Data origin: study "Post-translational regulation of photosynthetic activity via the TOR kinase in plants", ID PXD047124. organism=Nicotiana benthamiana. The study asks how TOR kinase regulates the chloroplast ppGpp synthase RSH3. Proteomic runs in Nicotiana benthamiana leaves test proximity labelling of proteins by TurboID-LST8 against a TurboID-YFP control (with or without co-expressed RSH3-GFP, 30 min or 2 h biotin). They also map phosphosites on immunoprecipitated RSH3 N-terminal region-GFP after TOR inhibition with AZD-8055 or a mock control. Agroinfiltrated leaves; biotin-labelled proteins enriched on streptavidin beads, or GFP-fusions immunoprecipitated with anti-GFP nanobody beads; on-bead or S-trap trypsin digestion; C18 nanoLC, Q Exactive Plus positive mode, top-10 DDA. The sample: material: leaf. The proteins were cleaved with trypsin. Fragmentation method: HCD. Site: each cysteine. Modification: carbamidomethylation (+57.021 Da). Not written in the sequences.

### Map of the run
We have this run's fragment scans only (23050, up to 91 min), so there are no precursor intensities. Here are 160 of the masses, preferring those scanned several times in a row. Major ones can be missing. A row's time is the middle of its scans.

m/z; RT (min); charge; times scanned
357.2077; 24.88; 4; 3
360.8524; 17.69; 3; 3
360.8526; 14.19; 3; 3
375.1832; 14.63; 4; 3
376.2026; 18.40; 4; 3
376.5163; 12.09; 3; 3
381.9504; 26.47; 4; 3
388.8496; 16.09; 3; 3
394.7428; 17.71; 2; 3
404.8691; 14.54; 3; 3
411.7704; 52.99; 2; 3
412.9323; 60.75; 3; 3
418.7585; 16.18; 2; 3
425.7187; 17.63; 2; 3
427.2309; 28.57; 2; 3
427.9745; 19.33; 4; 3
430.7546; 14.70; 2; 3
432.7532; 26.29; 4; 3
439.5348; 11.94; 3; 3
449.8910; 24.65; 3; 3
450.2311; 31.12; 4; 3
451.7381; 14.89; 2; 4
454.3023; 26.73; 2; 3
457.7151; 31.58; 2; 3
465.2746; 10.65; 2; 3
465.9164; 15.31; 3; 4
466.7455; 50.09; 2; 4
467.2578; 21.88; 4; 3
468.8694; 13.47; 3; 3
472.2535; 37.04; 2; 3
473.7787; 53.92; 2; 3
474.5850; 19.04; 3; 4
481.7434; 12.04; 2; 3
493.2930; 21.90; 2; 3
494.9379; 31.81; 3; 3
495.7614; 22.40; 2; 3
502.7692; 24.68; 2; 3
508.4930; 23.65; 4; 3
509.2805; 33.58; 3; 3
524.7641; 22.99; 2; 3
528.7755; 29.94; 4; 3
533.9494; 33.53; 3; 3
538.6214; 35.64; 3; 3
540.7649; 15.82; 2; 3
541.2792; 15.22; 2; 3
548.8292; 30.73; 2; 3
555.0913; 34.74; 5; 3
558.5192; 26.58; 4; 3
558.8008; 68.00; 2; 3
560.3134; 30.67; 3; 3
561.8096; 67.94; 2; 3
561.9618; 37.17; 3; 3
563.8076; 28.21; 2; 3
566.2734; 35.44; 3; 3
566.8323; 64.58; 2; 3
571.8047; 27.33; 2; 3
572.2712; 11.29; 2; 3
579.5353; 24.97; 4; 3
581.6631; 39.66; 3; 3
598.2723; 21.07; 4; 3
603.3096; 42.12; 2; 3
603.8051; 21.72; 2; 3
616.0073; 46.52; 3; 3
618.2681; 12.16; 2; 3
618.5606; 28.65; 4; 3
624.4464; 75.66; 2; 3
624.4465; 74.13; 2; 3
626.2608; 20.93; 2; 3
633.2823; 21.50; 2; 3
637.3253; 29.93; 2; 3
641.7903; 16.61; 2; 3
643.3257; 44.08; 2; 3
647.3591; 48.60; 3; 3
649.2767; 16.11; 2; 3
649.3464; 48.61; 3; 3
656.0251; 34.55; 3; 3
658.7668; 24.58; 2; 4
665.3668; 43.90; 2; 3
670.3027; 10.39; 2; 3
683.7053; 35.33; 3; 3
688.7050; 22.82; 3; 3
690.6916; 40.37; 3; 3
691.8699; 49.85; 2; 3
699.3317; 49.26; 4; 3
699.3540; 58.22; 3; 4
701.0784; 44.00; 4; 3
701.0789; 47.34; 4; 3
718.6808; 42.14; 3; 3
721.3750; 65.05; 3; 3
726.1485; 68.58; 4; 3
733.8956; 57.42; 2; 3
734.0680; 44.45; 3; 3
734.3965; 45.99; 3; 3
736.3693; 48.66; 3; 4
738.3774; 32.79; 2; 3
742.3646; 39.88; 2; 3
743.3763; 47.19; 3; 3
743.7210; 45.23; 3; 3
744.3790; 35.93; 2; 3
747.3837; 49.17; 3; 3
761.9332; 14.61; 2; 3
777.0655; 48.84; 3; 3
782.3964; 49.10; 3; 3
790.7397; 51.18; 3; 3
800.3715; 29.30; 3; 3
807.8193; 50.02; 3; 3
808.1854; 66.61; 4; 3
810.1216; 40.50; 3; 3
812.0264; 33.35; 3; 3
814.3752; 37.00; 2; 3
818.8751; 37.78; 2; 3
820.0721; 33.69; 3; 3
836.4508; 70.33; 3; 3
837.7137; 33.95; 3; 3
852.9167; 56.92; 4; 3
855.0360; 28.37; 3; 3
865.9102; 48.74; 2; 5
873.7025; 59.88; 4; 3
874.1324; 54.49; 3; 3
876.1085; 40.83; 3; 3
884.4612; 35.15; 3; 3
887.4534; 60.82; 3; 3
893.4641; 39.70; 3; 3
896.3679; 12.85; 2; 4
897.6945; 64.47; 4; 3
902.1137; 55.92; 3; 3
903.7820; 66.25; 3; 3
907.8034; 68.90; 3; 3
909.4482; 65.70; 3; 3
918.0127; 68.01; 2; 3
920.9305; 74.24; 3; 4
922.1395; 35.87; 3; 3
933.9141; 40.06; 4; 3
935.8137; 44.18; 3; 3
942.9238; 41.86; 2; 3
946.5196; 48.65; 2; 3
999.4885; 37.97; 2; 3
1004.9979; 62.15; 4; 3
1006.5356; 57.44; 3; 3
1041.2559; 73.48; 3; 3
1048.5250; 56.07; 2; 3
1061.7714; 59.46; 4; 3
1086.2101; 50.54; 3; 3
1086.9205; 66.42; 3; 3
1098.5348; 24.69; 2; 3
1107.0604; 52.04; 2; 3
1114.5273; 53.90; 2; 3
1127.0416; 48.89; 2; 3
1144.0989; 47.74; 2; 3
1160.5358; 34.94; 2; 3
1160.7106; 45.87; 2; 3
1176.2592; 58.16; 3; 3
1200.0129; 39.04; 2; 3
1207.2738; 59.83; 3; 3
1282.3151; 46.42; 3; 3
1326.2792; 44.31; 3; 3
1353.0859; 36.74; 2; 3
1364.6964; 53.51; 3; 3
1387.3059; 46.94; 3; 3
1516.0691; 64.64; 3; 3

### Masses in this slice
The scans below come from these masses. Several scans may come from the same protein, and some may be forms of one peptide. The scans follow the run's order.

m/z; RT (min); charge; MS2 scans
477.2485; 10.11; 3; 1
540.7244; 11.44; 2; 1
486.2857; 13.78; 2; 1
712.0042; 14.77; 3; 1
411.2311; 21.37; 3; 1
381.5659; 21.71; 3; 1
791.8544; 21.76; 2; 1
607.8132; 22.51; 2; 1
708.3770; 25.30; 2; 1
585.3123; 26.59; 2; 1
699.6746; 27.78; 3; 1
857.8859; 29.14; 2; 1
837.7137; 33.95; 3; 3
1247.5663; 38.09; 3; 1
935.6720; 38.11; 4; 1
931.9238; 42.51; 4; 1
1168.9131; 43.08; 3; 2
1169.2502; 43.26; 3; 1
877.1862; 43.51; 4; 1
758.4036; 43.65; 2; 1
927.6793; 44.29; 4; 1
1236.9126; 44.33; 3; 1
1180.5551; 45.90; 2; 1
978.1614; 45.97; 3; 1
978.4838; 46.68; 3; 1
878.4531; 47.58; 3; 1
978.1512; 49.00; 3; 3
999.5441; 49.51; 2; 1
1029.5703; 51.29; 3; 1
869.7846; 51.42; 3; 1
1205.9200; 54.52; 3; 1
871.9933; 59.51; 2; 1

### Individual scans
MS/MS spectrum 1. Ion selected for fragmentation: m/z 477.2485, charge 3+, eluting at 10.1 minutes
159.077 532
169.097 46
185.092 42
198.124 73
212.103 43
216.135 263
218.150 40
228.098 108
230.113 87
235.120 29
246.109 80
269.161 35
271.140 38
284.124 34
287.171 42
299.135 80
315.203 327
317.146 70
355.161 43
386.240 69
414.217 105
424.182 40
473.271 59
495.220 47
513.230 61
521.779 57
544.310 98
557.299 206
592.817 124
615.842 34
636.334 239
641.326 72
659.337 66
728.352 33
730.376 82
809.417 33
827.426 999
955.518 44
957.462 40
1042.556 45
What it could be: no peptide assigned

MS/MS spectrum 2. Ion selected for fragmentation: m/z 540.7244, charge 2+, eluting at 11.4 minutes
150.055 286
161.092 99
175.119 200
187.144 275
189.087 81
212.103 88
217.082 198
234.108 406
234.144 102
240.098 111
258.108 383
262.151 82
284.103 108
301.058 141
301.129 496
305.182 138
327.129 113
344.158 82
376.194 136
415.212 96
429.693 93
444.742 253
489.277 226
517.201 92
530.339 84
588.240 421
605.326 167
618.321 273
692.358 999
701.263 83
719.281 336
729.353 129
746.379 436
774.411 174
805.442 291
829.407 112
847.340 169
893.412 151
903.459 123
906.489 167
What it could be:
#1 YHSEAMQTN - 99%
Source protein: THO complex subunit 4A (LOC107819595, A0A1S4CJ15, Nicotiana tabacum)
Fragment matches: 217.082: y2-NH3; 234.108: y2; 301.129: b2; 344.158: y3-H2O; 517.201: b4; 588.240: b5; 719.281: b6; 847.340: b7
Probable co-eluting peptide: STM[Oxidation]QELNSR (2+), giving 175.119: y1; 189.087: b2; 262.151: y2; 376.194: y3; 489.277: y4; 618.321: y5; 746.379: y6; 893.412: y7

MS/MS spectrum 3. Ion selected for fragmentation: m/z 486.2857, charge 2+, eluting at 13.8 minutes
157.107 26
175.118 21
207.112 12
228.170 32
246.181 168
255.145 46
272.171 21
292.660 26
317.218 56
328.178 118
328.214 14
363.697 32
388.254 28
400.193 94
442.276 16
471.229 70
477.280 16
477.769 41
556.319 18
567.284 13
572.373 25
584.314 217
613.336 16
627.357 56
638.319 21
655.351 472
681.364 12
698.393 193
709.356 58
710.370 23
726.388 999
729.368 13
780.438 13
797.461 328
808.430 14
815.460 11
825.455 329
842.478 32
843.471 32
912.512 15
What it could be:
#1 RQDALAAVK - 99%
Source protein: THO complex subunit 4A (LOC107819595, A0A1S4CJ15, Nicotiana tabacum)
Fragment matches: 228.170: y2-H2O; 246.181: y2; 292.660: b5++; 317.218: y3; 328.178: b6++; 363.697: b7++; 388.254: y4; 400.193: b3; 471.229: b4; 477.280: precursor-H2O++; 477.769: precursor-NH3++; 556.319: a5; 567.284: b5-NH3; 572.373: y6; 584.314: b5; 627.357: a6; 638.319: b6-NH3; 655.351: b6; 698.393: a7; 709.356: b7-NH3; 726.388: b7; 797.461: a8; 808.430: b8-NH3; 815.460: y8; 825.455: b8

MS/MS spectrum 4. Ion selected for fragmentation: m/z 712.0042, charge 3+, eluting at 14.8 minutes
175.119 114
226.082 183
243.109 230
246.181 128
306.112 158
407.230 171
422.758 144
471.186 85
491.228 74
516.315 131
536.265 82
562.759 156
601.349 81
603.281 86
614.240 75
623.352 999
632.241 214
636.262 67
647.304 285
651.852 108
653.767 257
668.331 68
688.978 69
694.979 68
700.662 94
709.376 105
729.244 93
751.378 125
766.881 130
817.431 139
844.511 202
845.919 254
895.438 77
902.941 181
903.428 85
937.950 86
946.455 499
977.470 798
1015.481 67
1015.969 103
What it could be:
#1 NQSNGTDDTENSERQIVVK - 90%
Source protein: peptidylprolyl isomerase (LOC104249387, A0A1U7YQ65, Nicotiana sylvestris)
Fragment matches: 226.082: b2-NH3; 243.109: b2; 246.181: y2; 651.852: y11++; 709.376: y12++; 766.881: y13++; 845.919: y15++; 902.941: y16++; 937.950: y17-NH3++; 946.455: y17++

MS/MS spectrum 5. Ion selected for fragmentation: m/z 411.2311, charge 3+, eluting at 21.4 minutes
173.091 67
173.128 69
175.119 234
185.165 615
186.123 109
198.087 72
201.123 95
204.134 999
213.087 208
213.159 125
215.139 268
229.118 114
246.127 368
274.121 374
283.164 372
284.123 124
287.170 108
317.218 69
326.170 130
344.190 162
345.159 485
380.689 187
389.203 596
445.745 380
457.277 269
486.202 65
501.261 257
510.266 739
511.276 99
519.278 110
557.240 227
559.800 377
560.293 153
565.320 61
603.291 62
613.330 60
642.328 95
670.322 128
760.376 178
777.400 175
What it could be:
#1 LVELPDAYRR - 99%
Source protein: Uncharacterized protein LOC104229847 isoform X1 (LOC104229847, A0A1U7WQK8, Nicotiana sylvestris)
Fragment matches: 175.119: y1; 185.165: a2; 201.123: internal VE-CO; 213.087: internal PD; 213.159: b2; 229.118: internal VE; 283.164: y4++; 284.123: internal PDA; 326.170: internal LPD; 380.689: y6-NH3++; 389.203: y6++; 445.745: y7++; 501.261: y8-H2O++; 510.266: y8++; 559.800: y9++; 565.320: y4; 603.291: internal PDAYR; 760.376: y6-NH3; 777.400: y6

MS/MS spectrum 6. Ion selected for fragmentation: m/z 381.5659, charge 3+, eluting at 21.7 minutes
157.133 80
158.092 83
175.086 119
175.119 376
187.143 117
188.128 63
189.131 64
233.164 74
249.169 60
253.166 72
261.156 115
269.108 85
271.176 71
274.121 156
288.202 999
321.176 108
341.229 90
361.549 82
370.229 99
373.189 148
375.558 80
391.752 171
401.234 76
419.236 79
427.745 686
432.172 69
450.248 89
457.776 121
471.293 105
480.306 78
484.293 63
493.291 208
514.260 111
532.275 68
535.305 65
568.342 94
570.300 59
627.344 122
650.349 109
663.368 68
What it could be:
#1 RLARLDELR selected as M+1 - 90%
#2 RLARLEDLR selected as M+1 - 10%
Source protein: Uncharacterized protein LOC104238480 (LOC104238480, A0A1U7XX81, Nicotiana sylvestris)
Fragment matches under the best match: 158.092: y1-NH3; 175.119: y1; 249.169: b4++; 253.166: b2-NH3; 271.176: y2-NH3; 288.202: y2; 341.229: b3; 375.558: precursor-NH3+++; 401.234: y6++; 419.236: b7-NH3++; 427.745: b7++; 480.306: b4-NH3; 493.291: y8++; 514.260: y4-H2O; 532.275: y4; 627.344: y5-H2O

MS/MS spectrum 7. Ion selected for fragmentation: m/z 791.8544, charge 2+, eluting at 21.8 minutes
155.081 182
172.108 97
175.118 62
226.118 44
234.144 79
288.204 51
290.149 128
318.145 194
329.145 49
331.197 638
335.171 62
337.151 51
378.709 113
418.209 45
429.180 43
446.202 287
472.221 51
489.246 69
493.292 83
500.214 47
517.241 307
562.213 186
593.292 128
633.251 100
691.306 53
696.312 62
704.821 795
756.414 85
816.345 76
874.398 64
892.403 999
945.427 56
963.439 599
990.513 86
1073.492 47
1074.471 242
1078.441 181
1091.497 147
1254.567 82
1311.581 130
What it could be:
#1 SSPGYQAPSDFDPSK - 99%
Source protein: Protein argonaute 18-like (LOC104240764, A0A1U7XWG2, Nicotiana sylvestris)
Fragment matches: 155.081: internal PG; 234.144: y2; 318.145: internal PGY; 329.145: b4; 331.197: y3; 446.202: internal PGYQ; 517.241: internal PGYQA; 562.213: internal PSDFD; 593.292: y5; 691.306: b7; 696.312: y13-NH3++; 704.821: y13++; 874.398: y8-H2O; 892.403: y8; 945.427: y9-H2O; 963.439: y9; 1073.492: y10-H2O; 1074.471: y10-NH3; 1091.497: y10; 1254.567: y11; 1311.581: y12

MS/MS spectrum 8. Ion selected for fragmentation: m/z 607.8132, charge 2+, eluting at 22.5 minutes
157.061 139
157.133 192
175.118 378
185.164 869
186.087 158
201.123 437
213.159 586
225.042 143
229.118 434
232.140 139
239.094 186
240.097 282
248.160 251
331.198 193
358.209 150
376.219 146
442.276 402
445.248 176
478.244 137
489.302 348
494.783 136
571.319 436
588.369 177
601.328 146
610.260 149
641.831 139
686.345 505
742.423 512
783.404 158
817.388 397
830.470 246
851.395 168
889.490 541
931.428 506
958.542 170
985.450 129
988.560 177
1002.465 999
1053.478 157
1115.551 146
What it could be:
#1 VLANMDEPIGR - 99%
Source protein: Delta-1-pyrroline-5-carboxylate synthase (LOC107797411, A0A1S4AGF4, Nicotiana tabacum)
Fragment matches: 175.118: y1; 185.164: a2; 186.087: internal AN; 213.159: b2; 232.140: y2; 442.276: y4; 571.319: y5; 686.345: y6; 817.388: y7; 931.428: y8; 1002.465: y9; 1115.551: y10

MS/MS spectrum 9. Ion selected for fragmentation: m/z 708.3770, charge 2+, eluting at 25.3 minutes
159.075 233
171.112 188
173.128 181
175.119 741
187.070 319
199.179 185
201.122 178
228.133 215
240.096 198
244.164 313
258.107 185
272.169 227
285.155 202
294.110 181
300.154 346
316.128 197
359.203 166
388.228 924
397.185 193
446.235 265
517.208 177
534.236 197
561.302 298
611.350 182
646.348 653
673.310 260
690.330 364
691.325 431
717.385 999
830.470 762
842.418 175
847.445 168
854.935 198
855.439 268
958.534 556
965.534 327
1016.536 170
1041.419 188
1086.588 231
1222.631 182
What it could be:
#1 LSEQQLASLSSPR - 99%
Source protein: peptidylprolyl isomerase (LOC107761526, A0A1S3X5W6, Nicotiana tabacum)
Fragment matches: 173.128: a2; 175.119: y1; 201.122: b2; 272.169: y2; 359.203: y3; 446.235: y4; 646.348: y6; 717.385: y7; 830.470: y8; 958.534: y9; 1086.588: y10

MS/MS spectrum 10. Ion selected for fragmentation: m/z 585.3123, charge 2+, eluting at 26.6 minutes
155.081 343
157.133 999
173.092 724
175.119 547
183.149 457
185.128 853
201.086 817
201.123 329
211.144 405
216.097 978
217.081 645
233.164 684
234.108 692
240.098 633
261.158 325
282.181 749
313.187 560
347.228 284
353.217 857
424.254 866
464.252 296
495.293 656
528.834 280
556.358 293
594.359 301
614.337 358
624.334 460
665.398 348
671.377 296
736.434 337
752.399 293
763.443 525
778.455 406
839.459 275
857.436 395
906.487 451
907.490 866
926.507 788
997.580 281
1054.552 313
What it could be:
#1 ALQPLAAAAEQS - 99%
Source protein: ATP-dependent Clp protease proteolytic subunit (LOC107809867, A0A1S4BMH5, Nicotiana tabacum)
Fragment matches: 157.133: a2; 185.128: b2; 216.097: y2-H2O; 217.081: y2-NH3; 234.108: y2; 282.181: internal PLA; 313.187: b3; 353.217: internal PLAA; 424.254: internal PLAAA; 495.293: internal PLAAAA; 594.359: b6; 665.398: b7; 736.434: b8; 857.436: y9

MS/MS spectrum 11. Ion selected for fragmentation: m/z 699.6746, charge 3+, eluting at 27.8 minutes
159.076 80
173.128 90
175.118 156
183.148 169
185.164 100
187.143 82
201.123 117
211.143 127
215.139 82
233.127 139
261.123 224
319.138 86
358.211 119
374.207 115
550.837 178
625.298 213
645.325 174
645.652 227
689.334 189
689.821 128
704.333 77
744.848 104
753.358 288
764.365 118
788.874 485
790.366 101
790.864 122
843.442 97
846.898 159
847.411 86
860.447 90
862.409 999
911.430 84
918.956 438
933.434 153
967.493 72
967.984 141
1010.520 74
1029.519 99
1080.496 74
What it could be:
#1 YPIFAQQGYENPREATGR - 99%
Source protein: Cytochrome f (petA, Q3C1I8, Nicotiana sylvestris)
Fragment matches: 159.076: internal TG; 175.118: y1; 183.148: internal PI-CO; 211.143: internal PI; 233.127: a2; 261.123: b2; 358.211: internal PIF; 374.207: b3; 625.298: y11++; 645.325: y17+++; 689.334: y12++; 744.848: y13-NH3++; 753.358: y13++; 788.874: y14++; 847.411: b14++; 862.409: y15++; 918.956: y16++; 933.434: b16++; 967.493: y17++; 1029.519: y9

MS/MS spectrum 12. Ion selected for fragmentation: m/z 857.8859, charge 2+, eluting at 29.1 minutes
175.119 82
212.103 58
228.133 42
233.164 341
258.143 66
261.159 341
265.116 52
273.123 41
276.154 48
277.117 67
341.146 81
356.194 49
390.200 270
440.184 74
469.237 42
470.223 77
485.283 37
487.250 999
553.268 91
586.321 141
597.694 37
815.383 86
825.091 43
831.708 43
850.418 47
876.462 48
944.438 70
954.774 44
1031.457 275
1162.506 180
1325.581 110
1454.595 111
What it could be:
#1 LFEYMSENDVPNEK - 99%
Source protein: DNA-directed RNA polymerases I and III subunit RPAC1 (LOC104238376, A0A1U7XN24, Nicotiana sylvestris)
Fragment matches: 212.103: internal PN; 233.164: a2; 258.143: y2-H2O; 261.159: b2; 276.154: y2; 277.117: internal FE; 341.146: internal PNE; 390.200: b3; 440.184: internal FEY; 469.237: y4-H2O; 470.223: y4-NH3; 487.250: y4; 553.268: b4; 586.321: y5; 815.383: y7; 944.438: y8; 1031.457: y9; 1162.506: y10; 1325.581: b11; 1454.595: y12

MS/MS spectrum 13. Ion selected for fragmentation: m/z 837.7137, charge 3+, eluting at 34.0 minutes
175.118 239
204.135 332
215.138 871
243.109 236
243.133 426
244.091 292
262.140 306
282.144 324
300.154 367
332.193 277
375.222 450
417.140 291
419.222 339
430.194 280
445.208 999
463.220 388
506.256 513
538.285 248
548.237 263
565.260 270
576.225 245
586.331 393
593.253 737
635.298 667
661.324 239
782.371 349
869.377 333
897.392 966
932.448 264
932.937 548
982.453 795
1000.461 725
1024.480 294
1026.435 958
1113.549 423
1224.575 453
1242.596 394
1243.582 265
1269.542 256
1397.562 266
What it could be: no peptide assigned

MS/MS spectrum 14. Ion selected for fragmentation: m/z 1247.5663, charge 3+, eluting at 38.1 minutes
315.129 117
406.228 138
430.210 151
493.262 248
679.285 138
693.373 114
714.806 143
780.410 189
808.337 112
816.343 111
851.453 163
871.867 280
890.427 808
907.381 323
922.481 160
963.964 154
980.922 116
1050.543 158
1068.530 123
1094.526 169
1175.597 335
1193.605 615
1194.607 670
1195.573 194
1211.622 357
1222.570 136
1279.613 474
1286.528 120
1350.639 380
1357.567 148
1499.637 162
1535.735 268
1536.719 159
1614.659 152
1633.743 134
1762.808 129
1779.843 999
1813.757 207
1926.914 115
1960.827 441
What it could be:
#1 APEAAWNHDM[Oxidation]FAAADQAFPFGQAGGDQAASSISTGTK selected as M+1 - 80%
#2 APEAAW[Oxidation]NHDMFAAADQAFPFGQAGGDQAASSISTGTK selected as M+1 - 15%
Source protein: a variant or close relative of THO complex subunit 4A (LOC107819595, A0A1S4CJ15, Nicotiana tabacum)
Fragment matches under the best match: 315.129: internal ADQ; 406.228: y4; 430.210: internal PFGQ; 493.262: y5; 679.285: b12++; 693.373: y7; 714.806: b13++; 780.410: y8; 851.453: y9; 871.867: b16++; 890.427: y19++; 907.381: b17++; 922.481: y10; 963.964: y20++; 980.922: b18++; 1050.543: y11; 1222.570: y13; 1279.613: y14; 1286.528: b11; 1350.639: y15; 1357.567: b12; 1499.637: b14; 1535.735: y17; 1614.659: b15; 1762.808: y19-NH3; 1779.843: y19; 1813.757: b17; 1926.914: y20; 1960.827: b18

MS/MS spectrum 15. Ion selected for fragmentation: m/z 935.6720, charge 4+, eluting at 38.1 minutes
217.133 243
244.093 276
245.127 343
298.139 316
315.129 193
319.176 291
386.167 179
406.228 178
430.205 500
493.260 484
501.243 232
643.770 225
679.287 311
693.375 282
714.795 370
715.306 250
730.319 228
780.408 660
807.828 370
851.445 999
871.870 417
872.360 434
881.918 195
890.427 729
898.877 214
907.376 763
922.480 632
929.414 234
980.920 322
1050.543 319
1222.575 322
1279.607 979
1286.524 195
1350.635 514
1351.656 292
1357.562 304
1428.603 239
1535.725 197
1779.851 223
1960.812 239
What it could be:
#1 APEAAWNHDM[Oxidation]FAAADQAFPFGQAGGDQAASSISTGTK - 98%
Source protein: a variant or close relative of THO complex subunit 4A (LOC107819595, A0A1S4CJ15, Nicotiana tabacum)
Fragment matches: 217.133: internal FP-CO; 244.093: internal DQ; 245.127: internal FP; 298.139: b3; 315.129: internal ADQ; 386.167: internal AADQ; 406.228: y4; 430.205: internal PFGQ; 493.260: y5; 501.243: internal PFGQA; 643.770: b11++; 679.287: b12++; 693.375: y7; 714.795: b13++; 780.408: y8; 807.828: b15++; 851.445: y9; 871.870: b16++; 881.918: y19-NH3++; 890.427: y19++; 898.877: b17-NH3++; 907.376: b17++; 922.480: y10; 980.920: b18++; 1050.543: y11; 1222.575: y13; 1279.607: y14; 1286.524: b11; 1350.635: y15; 1357.562: b12; 1428.603: b13; 1535.725: y17; 1779.851: y19; 1960.812: b18

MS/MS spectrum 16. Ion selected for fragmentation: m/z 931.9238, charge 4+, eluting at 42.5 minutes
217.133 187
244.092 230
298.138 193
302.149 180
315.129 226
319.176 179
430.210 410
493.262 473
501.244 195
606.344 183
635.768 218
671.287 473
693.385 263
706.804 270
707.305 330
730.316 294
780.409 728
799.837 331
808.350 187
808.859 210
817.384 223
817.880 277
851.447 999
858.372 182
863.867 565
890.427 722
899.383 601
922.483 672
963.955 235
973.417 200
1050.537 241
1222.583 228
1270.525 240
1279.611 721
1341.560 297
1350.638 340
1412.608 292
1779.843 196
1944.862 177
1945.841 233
What it could be:
#1 APEAAWNHDMFAAADQAFPFGQAGGDQAASSISTGTK selected as M+1 - 99%
Source protein: a variant or close relative of THO complex subunit 4A (LOC107819595, A0A1S4CJ15, Nicotiana tabacum)
Fragment matches: 244.092: internal DQ; 298.138: b3; 302.149: internal PFG; 315.129: internal ADQ; 430.210: internal PFGQ; 493.262: y5; 501.244: internal PFGQA; 606.344: y6; 635.768: b11++; 671.287: b12++; 693.385: y7; 706.804: b13++; 707.305: b13++ isotope; 780.409: y8; 799.837: b15++; 851.447: y9; 863.867: b16++; 890.427: y19++; 899.383: b17++; 922.483: y10; 963.955: y20++; 1050.537: y11; 1222.583: y13; 1270.525: b11; 1279.611: y14; 1341.560: b12; 1350.638: y15; 1412.608: b13; 1779.843: y19

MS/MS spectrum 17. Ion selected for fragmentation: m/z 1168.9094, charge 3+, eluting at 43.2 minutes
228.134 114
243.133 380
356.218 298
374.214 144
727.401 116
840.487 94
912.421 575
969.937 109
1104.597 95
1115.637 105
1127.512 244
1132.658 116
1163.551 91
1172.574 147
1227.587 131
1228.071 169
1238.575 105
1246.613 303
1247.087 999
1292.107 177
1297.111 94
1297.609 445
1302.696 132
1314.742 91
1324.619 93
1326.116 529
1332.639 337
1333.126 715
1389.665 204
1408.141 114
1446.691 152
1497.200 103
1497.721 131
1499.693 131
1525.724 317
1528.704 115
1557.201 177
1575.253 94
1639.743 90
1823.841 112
What it could be:
#1 IEIVGTNIATPAAPAFN[Deamidated]GAFGFGDTNGGPRTDQAR - 90%
Source protein: a variant or close relative of THO complex subunit 4A (LOC107819595, A0A1S4CJ15, Nicotiana tabacum)
Fragment matches: 228.134: internal NI; 243.133: b2; 356.218: b3; 374.214: y3; 727.401: b7; 840.487: b8; 912.421: y18++; 969.937: y19++; 1127.512: y22++; 1172.574: y11; 1238.575: y25-NH3++; 1247.087: y25++; 1297.609: y26++; 1324.619: y27-NH3++; 1333.126: y27++; 1389.665: y28++; 1446.691: y29++; 1497.200: y30++; 1525.724: y31++; 1575.253: y32++; 1823.841: y18

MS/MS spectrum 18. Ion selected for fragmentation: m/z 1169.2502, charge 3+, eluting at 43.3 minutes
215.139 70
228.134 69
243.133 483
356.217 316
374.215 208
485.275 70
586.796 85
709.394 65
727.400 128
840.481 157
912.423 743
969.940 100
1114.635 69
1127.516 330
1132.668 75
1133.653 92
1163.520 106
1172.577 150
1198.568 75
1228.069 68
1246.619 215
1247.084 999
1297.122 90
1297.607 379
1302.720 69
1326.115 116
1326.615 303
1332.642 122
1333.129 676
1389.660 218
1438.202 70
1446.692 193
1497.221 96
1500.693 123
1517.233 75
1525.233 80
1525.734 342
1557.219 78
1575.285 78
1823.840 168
What it could be:
#1 IEIVGTNIATPAAPAFN[Deamidated]GAFGFGDTNGGPRTDQAR selected as M+1 - 90%
Source protein: a variant or close relative of THO complex subunit 4A (LOC107819595, A0A1S4CJ15, Nicotiana tabacum)
Fragment matches: 215.139: a2; 228.134: internal NI; 243.133: b2; 356.217: b3; 374.215: y3; 586.796: y11++; 709.394: b7-H2O; 727.400: b7; 840.481: b8; 912.423: y18++; 969.940: y19++; 1127.516: y22++; 1172.577: y11; 1198.568: y24++; 1247.084: y25++; 1297.607: y26++; 1326.615: y13-H2O; 1333.129: y27++; 1389.660: y28++; 1438.202: y29-NH3++; 1446.692: y29++; 1497.221: y30++; 1517.233: y31-NH3++; 1525.734: y31++; 1575.285: y32++; 1823.840: y18

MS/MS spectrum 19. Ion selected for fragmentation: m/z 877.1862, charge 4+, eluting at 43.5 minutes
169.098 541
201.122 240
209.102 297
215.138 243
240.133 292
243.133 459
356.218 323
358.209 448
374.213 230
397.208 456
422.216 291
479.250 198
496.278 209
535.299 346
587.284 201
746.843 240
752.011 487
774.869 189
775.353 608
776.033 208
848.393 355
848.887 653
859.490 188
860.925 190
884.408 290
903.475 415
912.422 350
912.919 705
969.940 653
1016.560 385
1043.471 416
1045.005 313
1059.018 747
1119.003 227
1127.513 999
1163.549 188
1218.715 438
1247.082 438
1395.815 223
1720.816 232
What it could be:
#1 IEIVGTNIATPAAPAFNGAFGFGDTN[Deamidated]GGPRTDQAR selected as M+1 - 90%
Source protein: a variant or close relative of THO complex subunit 4A (LOC107819595, A0A1S4CJ15, Nicotiana tabacum)
Fragment matches: 169.098: internal PA; 215.138: a2; 240.133: internal PAA; 243.133: b2; 356.218: b3; 374.213: y3; 479.250: y9++; 587.284: y11++; 746.843: y14++; 752.011: y22+++; 775.353: y15++; 848.887: y16++; 884.408: y17++; 912.919: y18++; 969.940: y19++; 1043.471: y20++; 1119.003: y22-NH3++; 1127.513: y22++; 1247.082: y25++

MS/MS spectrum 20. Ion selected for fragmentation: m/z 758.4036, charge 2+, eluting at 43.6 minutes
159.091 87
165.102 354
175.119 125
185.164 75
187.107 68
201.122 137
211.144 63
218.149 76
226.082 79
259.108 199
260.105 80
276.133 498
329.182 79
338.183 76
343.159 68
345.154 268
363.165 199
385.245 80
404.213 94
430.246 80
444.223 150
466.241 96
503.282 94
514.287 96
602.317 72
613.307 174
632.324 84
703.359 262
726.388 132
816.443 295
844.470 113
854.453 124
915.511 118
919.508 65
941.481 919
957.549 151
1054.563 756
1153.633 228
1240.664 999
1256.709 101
What it could be:
#1 FQSVISQLFQYR - 99%
Source protein: ATP-dependent Clp protease proteolytic subunit (LOC107809867, A0A1S4BMH5, Nicotiana tabacum)
Fragment matches: 175.119: y1; 187.107: internal SV; 201.122: internal IS; 259.108: b2-NH3; 276.133: b2; 329.182: internal ISQ; 338.183: y2; 345.154: b3-H2O; 363.165: b3; 444.223: b4-H2O; 466.241: y3; 613.307: y4; 726.388: y5; 854.453: y6; 941.481: y7; 1054.563: y8; 1153.633: y9; 1240.664: y10

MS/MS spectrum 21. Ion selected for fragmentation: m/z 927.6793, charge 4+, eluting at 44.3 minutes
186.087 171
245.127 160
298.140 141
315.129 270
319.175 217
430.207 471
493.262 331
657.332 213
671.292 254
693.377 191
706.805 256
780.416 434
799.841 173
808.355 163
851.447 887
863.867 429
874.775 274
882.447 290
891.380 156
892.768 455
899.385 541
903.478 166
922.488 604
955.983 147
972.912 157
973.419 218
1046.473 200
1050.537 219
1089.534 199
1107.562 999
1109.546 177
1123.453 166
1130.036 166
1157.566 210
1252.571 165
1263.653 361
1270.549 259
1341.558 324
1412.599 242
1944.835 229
What it could be:
#1 APEAAWNHDMFAAADQAFPFGQAGVGQAASSISTGTK - 90%
Source protein: a variant or close relative of THO complex subunit 4A (LOC107819595, A0A1S4CJ15, Nicotiana tabacum)
Fragment matches: 186.087: internal GQ; 245.127: internal FP; 298.140: b3; 315.129: internal ADQ; 430.207: internal PFGQ; 493.262: y5; 671.292: b12++; 693.377: y7; 706.805: b13++; 780.416: y8; 799.841: b15++; 851.447: y9; 863.867: b16++; 882.447: y19++; 899.385: b17++; 922.488: y10; 955.983: y20++; 972.912: b18++; 973.419: b18++ isotope; 1050.537: y11; 1107.562: y12; 1123.453: b10; 1263.653: y14; 1341.558: b12; 1412.599: b13; 1944.835: b18

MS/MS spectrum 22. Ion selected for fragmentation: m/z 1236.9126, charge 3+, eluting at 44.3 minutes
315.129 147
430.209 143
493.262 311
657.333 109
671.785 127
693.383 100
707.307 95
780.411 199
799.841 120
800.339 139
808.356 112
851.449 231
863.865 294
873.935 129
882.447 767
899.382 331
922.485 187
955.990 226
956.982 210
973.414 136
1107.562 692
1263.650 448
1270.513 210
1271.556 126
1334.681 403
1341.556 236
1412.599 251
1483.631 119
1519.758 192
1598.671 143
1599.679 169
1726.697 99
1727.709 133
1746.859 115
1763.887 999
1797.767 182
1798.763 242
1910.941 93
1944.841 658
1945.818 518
What it could be:
#1 APEAAWNHDMFAAADQAFPFGQAGVGQAASSISTGTK selected as M+1 - 90%
Source protein: a variant or close relative of THO complex subunit 4A (LOC107819595, A0A1S4CJ15, Nicotiana tabacum)
Fragment matches: 315.129: internal ADQ; 430.209: internal PFGQ; 493.262: y5; 693.383: y7; 780.411: y8; 799.841: b15++; 800.339: b15++ isotope; 851.449: y9; 863.865: b16++; 873.935: y19-NH3++; 882.447: y19++; 899.382: b17++; 922.485: y10; 955.990: y20++; 1107.562: y12; 1263.650: y14; 1270.513: b11; 1334.681: y15; 1341.556: b12; 1412.599: b13; 1483.631: b14; 1519.758: y17; 1598.671: b15; 1599.679: b15 isotope; 1726.697: b16; 1727.709: b16 isotope; 1746.859: y19-NH3; 1763.887: y19; 1797.767: b17; 1798.763: b17 isotope; 1910.941: y20; 1944.841: b18

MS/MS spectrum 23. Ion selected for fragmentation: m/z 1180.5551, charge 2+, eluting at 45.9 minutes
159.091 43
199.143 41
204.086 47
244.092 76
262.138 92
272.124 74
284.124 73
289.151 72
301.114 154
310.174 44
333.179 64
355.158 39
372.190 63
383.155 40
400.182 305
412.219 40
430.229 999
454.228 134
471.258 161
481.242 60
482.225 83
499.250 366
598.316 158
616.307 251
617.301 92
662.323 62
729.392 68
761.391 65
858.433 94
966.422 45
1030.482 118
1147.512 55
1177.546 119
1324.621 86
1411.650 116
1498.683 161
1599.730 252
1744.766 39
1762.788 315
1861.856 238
What it could be:
#1 VGDQVVYTSSFFGDELWPADK - 99%
Source protein: Uncharacterized protein LOC104230935 (LOC104230935, A0A1U7WU73, Nicotiana sylvestris)
Fragment matches: 159.091: immonium W; 199.143: internal VV; 244.092: internal DQ; 262.138: y2; 272.124: b3; 284.124: internal PAD; 301.114: internal GDQ; 333.179: y3; 372.190: a4; 383.155: b4-NH3; 400.182: b4; 412.219: y4-H2O; 430.229: y4; 471.258: a5; 481.242: b5-H2O; 482.225: b5-NH3; 499.250: b5; 598.316: b6; 616.307: y5; 729.392: y6; 858.433: y7; 1030.482: y9; 1177.546: y10; 1324.621: y11; 1411.650: y12; 1498.683: y13; 1599.730: y14; 1762.788: y15; 1861.856: y16

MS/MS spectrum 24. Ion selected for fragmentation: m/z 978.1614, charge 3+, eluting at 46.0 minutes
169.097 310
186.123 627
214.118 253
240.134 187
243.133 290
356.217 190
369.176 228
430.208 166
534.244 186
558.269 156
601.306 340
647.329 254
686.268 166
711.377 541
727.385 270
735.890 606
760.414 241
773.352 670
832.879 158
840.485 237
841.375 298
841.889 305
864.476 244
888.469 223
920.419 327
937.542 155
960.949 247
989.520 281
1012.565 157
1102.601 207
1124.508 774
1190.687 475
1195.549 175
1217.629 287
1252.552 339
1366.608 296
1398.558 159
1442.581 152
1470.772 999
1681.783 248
Compared with scan 17, the neutral mass is about 572.24 Da lighter. Recurring here: that scan's b2, b3 and b8. Moved by the same mass, divided by the ion's charge: that scan's y25++ to 960.949 (y20++ here).
What it could be:
#1 IEIVGTNIATPAAPAFNGAFGFGDTNGGPR - 90%
Source protein: a variant or close relative of THO complex subunit 4A (LOC107819595, A0A1S4CJ15, Nicotiana tabacum)
Fragment matches: 169.097: internal PA; 240.134: internal PAA; 243.133: b2; 356.217: b3; 430.208: internal PAFN; 558.269: internal PAFNGA; 601.306: y6; 773.352: y8; 832.879: y17-NH3++; 840.485: b8; 920.419: y9; 960.949: y20++; 1012.565: b10; 1124.508: y11; 1195.549: y12; 1252.552: y13; 1366.608: y14; 1681.783: y17

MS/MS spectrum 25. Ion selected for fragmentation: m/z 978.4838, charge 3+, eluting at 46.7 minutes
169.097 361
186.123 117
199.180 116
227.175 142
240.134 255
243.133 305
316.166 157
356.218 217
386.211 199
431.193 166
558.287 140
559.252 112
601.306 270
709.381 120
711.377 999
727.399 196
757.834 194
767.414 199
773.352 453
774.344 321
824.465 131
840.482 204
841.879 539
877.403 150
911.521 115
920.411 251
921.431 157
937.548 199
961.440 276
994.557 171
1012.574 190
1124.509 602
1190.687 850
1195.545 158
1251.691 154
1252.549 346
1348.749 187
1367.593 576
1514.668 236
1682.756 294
Compared with scan 24, this peptide measures about 0.97 Da heavier. Shared peaks include scan 24's b8, b10, y6, y8, y9, y11, y12 and y13. Moved by the same mass, divided by the ion's charge: scan 24's y14 to 1367.593, y17 to 1682.756, y20++ to 961.440.
What it could be:
#1 IEIVGTNIATPAAPAFN[Deamidated]GAFGFGDTNGGPR - 98%
Source protein: a variant or close relative of THO complex subunit 4A (LOC107819595, A0A1S4CJ15, Nicotiana tabacum)
Fragment matches: 169.097: internal PA; 240.134: internal PAA; 243.133: b2; 316.166: internal PAF; 356.218: b3; 386.211: y4; 431.193: internal PAFN[Deamidated]; 559.252: internal PAFN[Deamidated]GA; 601.306: y6; 709.381: b7-H2O; 727.399: b7; 757.834: y15++; 773.352: y8; 840.482: b8; 841.879: y17++; 877.403: y18++; 911.521: b9; 920.411: y9; 961.440: y20++; 994.557: b10-H2O; 1012.574: b10; 1124.509: y11; 1195.545: y12; 1251.691: b13; 1252.549: y13; 1348.749: b14; 1367.593: y14; 1514.668: y15; 1682.756: y17

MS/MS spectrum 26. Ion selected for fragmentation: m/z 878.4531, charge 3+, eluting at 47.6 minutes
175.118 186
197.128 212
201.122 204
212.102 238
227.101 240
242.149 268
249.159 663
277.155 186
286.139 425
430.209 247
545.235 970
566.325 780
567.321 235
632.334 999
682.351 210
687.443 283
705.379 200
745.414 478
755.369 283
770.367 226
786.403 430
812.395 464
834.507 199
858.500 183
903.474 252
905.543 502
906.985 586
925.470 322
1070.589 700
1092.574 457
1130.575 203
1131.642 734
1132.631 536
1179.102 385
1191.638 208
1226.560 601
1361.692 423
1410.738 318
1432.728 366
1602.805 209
What it could be:
#1 IYPGGAFDPLGLADDPEAFAELKVK - 90%
Source protein: Chlorophyll a-b binding protein 36, chloroplastic (CAB36, P27494, Nicotiana tabacum)
Fragment matches: 212.102: internal PGG; 242.149: internal GLA; 249.159: a2; 277.155: b2; 430.209: internal PGGAF; 545.235: internal PGGAFD; 566.325: y10++; 687.443: y6; 786.403: y23+++; 834.507: y7; 905.543: y8; 906.985: y17++; 1130.575: y22++; 1131.642: y10; 1179.102: y23++; 1361.692: y12; 1432.728: y13

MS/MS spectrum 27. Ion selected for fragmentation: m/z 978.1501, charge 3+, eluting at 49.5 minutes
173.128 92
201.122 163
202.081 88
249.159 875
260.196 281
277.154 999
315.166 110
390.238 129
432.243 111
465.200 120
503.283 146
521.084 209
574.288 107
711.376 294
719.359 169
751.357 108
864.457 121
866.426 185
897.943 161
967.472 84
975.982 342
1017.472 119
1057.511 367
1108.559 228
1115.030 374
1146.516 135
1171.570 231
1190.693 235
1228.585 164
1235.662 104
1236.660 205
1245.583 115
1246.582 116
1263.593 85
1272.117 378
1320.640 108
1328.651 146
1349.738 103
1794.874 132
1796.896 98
What it could be:
#1 LYISNLDYGVSNEDIKELFSEAGDLK - 99%
Source protein: THO complex subunit 4A (LOC107819595, A0A1S4CJ15, Nicotiana tabacum)
Fragment matches: 173.128: internal IS-CO; 201.122: internal IS; 202.081: internal SN; 249.159: a2; 260.196: y2; 277.154: b2; 315.166: internal ISN; 390.238: b3; 432.243: y4; 503.283: y5; 574.288: b5-NH3; 719.359: y7; 866.426: y8; 897.943: y16++; 967.472: y18-NH3++; 975.982: y18++; 1057.511: y19++; 1108.559: y10; 1115.030: y20++; 1171.570: y21++; 1228.585: y22++; 1236.660: y11; 1263.593: y23-NH3++; 1272.117: y23++; 1328.651: y24++; 1349.738: y12; 1794.874: y16

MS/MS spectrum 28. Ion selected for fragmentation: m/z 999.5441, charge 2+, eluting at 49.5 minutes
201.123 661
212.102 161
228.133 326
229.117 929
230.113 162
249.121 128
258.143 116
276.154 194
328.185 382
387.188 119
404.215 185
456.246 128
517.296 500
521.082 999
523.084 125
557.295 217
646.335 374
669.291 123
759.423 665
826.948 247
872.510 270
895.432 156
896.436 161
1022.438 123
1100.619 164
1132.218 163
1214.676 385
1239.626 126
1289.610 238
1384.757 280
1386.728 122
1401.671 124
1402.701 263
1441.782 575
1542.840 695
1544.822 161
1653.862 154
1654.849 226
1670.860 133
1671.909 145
What it could be:
#1 DLVQTGGLNDLILELQEK - 99%
Source protein: Delta-1-pyrroline-5-carboxylate synthase (LOC107797411, A0A1S4AGF4, Nicotiana tabacum)
Fragment matches: 201.123: a2; 212.102: internal QT-H2O; 228.133: internal VQ; 229.117: b2; 230.113: internal QT; 258.143: y2-H2O; 276.154: y2; 328.185: b3; 387.188: y3-NH3; 404.215: y3; 456.246: b4; 517.296: y4; 557.295: b5; 646.335: y5; 759.423: y6; 826.948: y15-H2O++; 872.510: y7; 1100.619: y9; 1214.676: y10; 1384.757: y12; 1441.782: y13; 1542.840: y14; 1653.862: y15-NH3

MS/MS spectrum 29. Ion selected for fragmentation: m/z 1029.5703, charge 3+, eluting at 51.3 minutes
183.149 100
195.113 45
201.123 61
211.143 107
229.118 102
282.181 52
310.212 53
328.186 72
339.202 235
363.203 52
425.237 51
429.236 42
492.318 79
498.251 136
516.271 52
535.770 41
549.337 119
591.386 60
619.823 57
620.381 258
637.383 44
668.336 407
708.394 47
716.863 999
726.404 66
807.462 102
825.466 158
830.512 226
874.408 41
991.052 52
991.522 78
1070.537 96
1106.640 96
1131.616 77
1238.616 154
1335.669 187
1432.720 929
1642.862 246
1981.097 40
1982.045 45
What it could be:
#1 DLVTSPLVPLAPLQPLPPPAPVQSYAYSR - 90%
Source protein: Uncharacterized protein LOC104229847 isoform X1 (LOC104229847, A0A1U7WQK8, Nicotiana sylvestris)
Fragment matches: 183.149: internal PL-CO; 195.113: internal PP; 201.123: a2; 211.143: internal PL; 229.118: b2; 282.181: internal PLA; 310.212: internal PLV; 328.186: b3; 339.202: internal PLQ; 363.203: internal PPPA; 429.236: b4; 492.318: internal PLAPL; 498.251: b5-H2O; 516.271: b5; 535.770: y9++; 549.337: internal PLQPL; 591.386: internal PLVPLA; 619.823: y11++; 620.381: internal PLAPLQ; 668.336: y12++; 708.394: b7-H2O; 716.863: y13++; 726.404: b7; 807.462: b8-H2O; 825.466: b8; 874.408: y7; 1070.537: y9; 1106.640: b11; 1131.616: y21++; 1238.616: y11; 1335.669: y12; 1432.720: y13; 1642.862: y15

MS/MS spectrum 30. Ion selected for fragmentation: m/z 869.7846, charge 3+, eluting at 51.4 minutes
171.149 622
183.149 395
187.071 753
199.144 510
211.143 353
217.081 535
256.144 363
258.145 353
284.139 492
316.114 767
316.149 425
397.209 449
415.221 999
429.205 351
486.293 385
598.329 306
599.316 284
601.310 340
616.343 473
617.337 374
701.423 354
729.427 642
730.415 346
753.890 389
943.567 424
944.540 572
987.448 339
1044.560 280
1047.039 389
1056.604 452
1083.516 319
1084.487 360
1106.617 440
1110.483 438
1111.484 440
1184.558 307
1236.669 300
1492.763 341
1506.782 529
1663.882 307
What it could be:
#1 VVSEVPWFGIEQEYTLLQQNVK selected as M+1 - 75%
#2 VVSEVPWFGIEQ[Deamidated]EYTLLQQNVK - 5%
Source protein: Glutamine synthetase (LOC107766022, A0A1S3XKM0, Nicotiana tabacum)
Fragment matches under the best match: 171.149: a2; 199.144: b2; 316.149: internal VSE; 397.209: b4-H2O; 415.221: b4; 599.316: y5-NH3; 601.310: internal PWFGI; 616.343: y5; 729.427: y6; 943.567: y8; 1047.039: y17++; 1106.617: y9; 1492.763: y12

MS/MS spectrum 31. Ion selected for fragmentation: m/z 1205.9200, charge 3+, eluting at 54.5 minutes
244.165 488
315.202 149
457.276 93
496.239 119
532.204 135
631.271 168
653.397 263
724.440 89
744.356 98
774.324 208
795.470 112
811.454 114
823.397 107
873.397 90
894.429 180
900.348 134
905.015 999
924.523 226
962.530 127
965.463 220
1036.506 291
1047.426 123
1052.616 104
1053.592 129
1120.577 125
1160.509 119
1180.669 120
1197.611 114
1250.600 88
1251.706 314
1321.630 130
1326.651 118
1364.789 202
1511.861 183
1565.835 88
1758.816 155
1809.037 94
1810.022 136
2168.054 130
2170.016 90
What it could be:
#1 ILLDVADALEANEEEILAENEADVAAAQQAGYEK - 90%
Source protein: Delta-1-pyrroline-5-carboxylate synthase (LOC107797411, A0A1S4AGF4, Nicotiana tabacum)
Fragment matches: 496.239: y4; 811.454: b8; 823.397: y7; 894.429: y8; 924.523: b9; 965.463: y9; 1036.506: y10; 1053.592: b10; 1250.600: y12; 1321.630: y13

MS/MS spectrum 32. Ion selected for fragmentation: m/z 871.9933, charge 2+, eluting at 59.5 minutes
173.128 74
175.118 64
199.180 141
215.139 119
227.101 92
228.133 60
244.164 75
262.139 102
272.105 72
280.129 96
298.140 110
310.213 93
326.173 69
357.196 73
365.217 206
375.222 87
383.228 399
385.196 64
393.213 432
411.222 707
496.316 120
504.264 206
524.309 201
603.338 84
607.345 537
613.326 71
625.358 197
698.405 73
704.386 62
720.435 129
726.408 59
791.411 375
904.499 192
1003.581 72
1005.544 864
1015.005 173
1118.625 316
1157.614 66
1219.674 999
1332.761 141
What it could be:
#1 [Gln->pyro-Glu]-QVSLITITLSTVELDK - 99%
Source protein: Protein argonaute 18-like (LOC104240764, A0A1U7XWG2, Nicotiana sylvestris)
Fragment matches: 215.139: internal IT; 262.139: y2; 280.129: b3-H2O; 298.140: b3; 375.222: y3; 383.228: a4; 393.213: b4-H2O; 411.222: b4; 504.264: y4; 524.309: b5; 603.338: y5; 607.345: b6-H2O; 625.358: b6; 704.386: y6; 720.435: b7-H2O; 791.411: y7; 904.499: y8; 1005.544: y9; 1118.625: y10; 1219.674: y11; 1332.761: y12

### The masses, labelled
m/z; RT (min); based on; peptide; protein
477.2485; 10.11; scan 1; no label; -
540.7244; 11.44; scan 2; YHSEAMQTN; THO complex subunit 4A (A0A1S4CJ15)
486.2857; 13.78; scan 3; RQDALAAVK; THO complex subunit 4A (A0A1S4CJ15)
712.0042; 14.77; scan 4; NQSNGTDDTENSERQIVVK; peptidylprolyl isomerase (A0A1U7YQ65)
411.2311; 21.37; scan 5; LVELPDAYRR; Uncharacterized protein LOC104229847 isoform X1 (A0A1U7WQK8)
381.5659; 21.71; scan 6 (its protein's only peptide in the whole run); RLARLDELR selected as M+1; Uncharacterized protein LOC104238480 (A0A1U7XX81) (rests on one peptide)
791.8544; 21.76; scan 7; SSPGYQAPSDFDPSK; Protein argonaute 18-like (A0A1U7XWG2)
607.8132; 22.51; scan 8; VLANMDEPIGR; Delta-1-pyrroline-5-carboxylate synthase (A0A1S4AGF4)
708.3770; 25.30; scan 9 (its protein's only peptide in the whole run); LSEQQLASLSSPR; peptidylprolyl isomerase (A0A1S3X5W6) (rests on one peptide)
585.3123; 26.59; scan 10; ALQPLAAAAEQS; ATP-dependent Clp protease proteolytic subunit (A0A1S4BMH5)
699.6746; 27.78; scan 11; YPIFAQQGYENPREATGR; petA
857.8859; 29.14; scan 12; LFEYMSENDVPNEK; DNA-directed RNA polymerases I and III subunit RPAC1 (A0A1U7XN24)
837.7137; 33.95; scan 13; no label; -
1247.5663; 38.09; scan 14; APEAAWNHDM[Oxidation]FAAADQAFPFGQAGGDQAASSISTGTK selected as M+1 (site uncertain); a variant or close relative of THO complex subunit 4A (A0A1S4CJ15)
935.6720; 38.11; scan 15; APEAAWNHDM[Oxidation]FAAADQAFPFGQAGGDQAASSISTGTK; a variant or close relative of THO complex subunit 4A (A0A1S4CJ15)
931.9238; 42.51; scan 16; APEAAWNHDMFAAADQAFPFGQAGGDQAASSISTGTK selected as M+1; a variant or close relative of THO complex subunit 4A (A0A1S4CJ15)
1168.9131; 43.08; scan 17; IEIVGTNIATPAAPAFN[Deamidated]GAFGFGDTNGGPRTDQAR; a variant or close relative of THO complex subunit 4A (A0A1S4CJ15)
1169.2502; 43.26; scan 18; IEIVGTNIATPAAPAFN[Deamidated]GAFGFGDTNGGPRTDQAR selected as M+1; a variant or close relative of THO complex subunit 4A (A0A1S4CJ15)
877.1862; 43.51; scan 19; IEIVGTNIATPAAPAFNGAFGFGDTN[Deamidated]GGPRTDQAR selected as M+1; a variant or close relative of THO complex subunit 4A (A0A1S4CJ15)
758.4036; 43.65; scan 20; FQSVISQLFQYR; ATP-dependent Clp protease proteolytic subunit (A0A1S4BMH5)
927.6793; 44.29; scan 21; APEAAWNHDMFAAADQAFPFGQAGVGQAASSISTGTK; a variant or close relative of THO complex subunit 4A (A0A1S4CJ15)
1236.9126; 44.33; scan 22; APEAAWNHDMFAAADQAFPFGQAGVGQAASSISTGTK selected as M+1; a variant or close relative of THO complex subunit 4A (A0A1S4CJ15)
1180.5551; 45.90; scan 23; VGDQVVYTSSFFGDELWPADK; Uncharacterized protein LOC104230935 (A0A1U7WU73)
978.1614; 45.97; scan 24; IEIVGTNIATPAAPAFNGAFGFGDTNGGPR; a variant or close relative of THO complex subunit 4A (A0A1S4CJ15)
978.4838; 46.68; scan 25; IEIVGTNIATPAAPAFN[Deamidated]GAFGFGDTNGGPR; a variant or close relative of THO complex subunit 4A (A0A1S4CJ15)
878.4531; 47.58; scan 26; IYPGGAFDPLGLADDPEAFAELKVK; CAB36
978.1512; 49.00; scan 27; LYISNLDYGVSNEDIKELFSEAGDLK; THO complex subunit 4A (A0A1S4CJ15)
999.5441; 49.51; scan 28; DLVQTGGLNDLILELQEK; Delta-1-pyrroline-5-carboxylate synthase (A0A1S4AGF4)
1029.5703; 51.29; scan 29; DLVTSPLVPLAPLQPLPPPAPVQSYAYSR; Uncharacterized protein LOC104229847 isoform X1 (A0A1U7WQK8)
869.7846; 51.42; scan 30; VVSEVPWFGIEQEYTLLQQNVK selected as M+1 (modification uncertain); Glutamine synthetase (A0A1S3XKM0)
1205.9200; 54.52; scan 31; ILLDVADALEANEEEILAENEADVAAAQQAGYEK; Delta-1-pyrroline-5-carboxylate synthase (A0A1S4AGF4)
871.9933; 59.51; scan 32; [Gln->pyro-Glu]-QVSLITITLSTVELDK; Protein argonaute 18-like (A0A1U7XWG2)

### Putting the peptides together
- Scans 2, 3, 14, 15, 16, 17, 18, 19, 21, 22, 24, 25 and 27: 7 peptides of THO complex subunit 4A (LOC107819595, A0A1S4CJ15, Nicotiana tabacum) or of its close relatives.
- Scans 5 and 29: 2 peptides of Uncharacterized protein LOC104229847 isoform X1 (LOC104229847, A0A1U7WQK8, Nicotiana sylvestris). These scans cover residues 487-515 and 539-548 of its 684 residues.
- Scans 7 and 32: 2 peptides of Protein argonaute 18-like (LOC104240764, A0A1U7XWG2, Nicotiana sylvestris). These scans cover residues 105-135 of its 274 residues.
- Scans 8, 28 and 31: 3 peptides of Delta-1-pyrroline-5-carboxylate synthase (LOC107797411, A0A1S4AGF4, Nicotiana tabacum). These scans cover residues 324-357, 379-389 and 558-575 of its 721 residues.
- Scans 10 and 20: 2 peptides of ATP-dependent Clp protease proteolytic subunit (LOC107809867, A0A1S4BMH5, Nicotiana tabacum). These scans cover residues 107-118 and 286-297 of its 297 residues.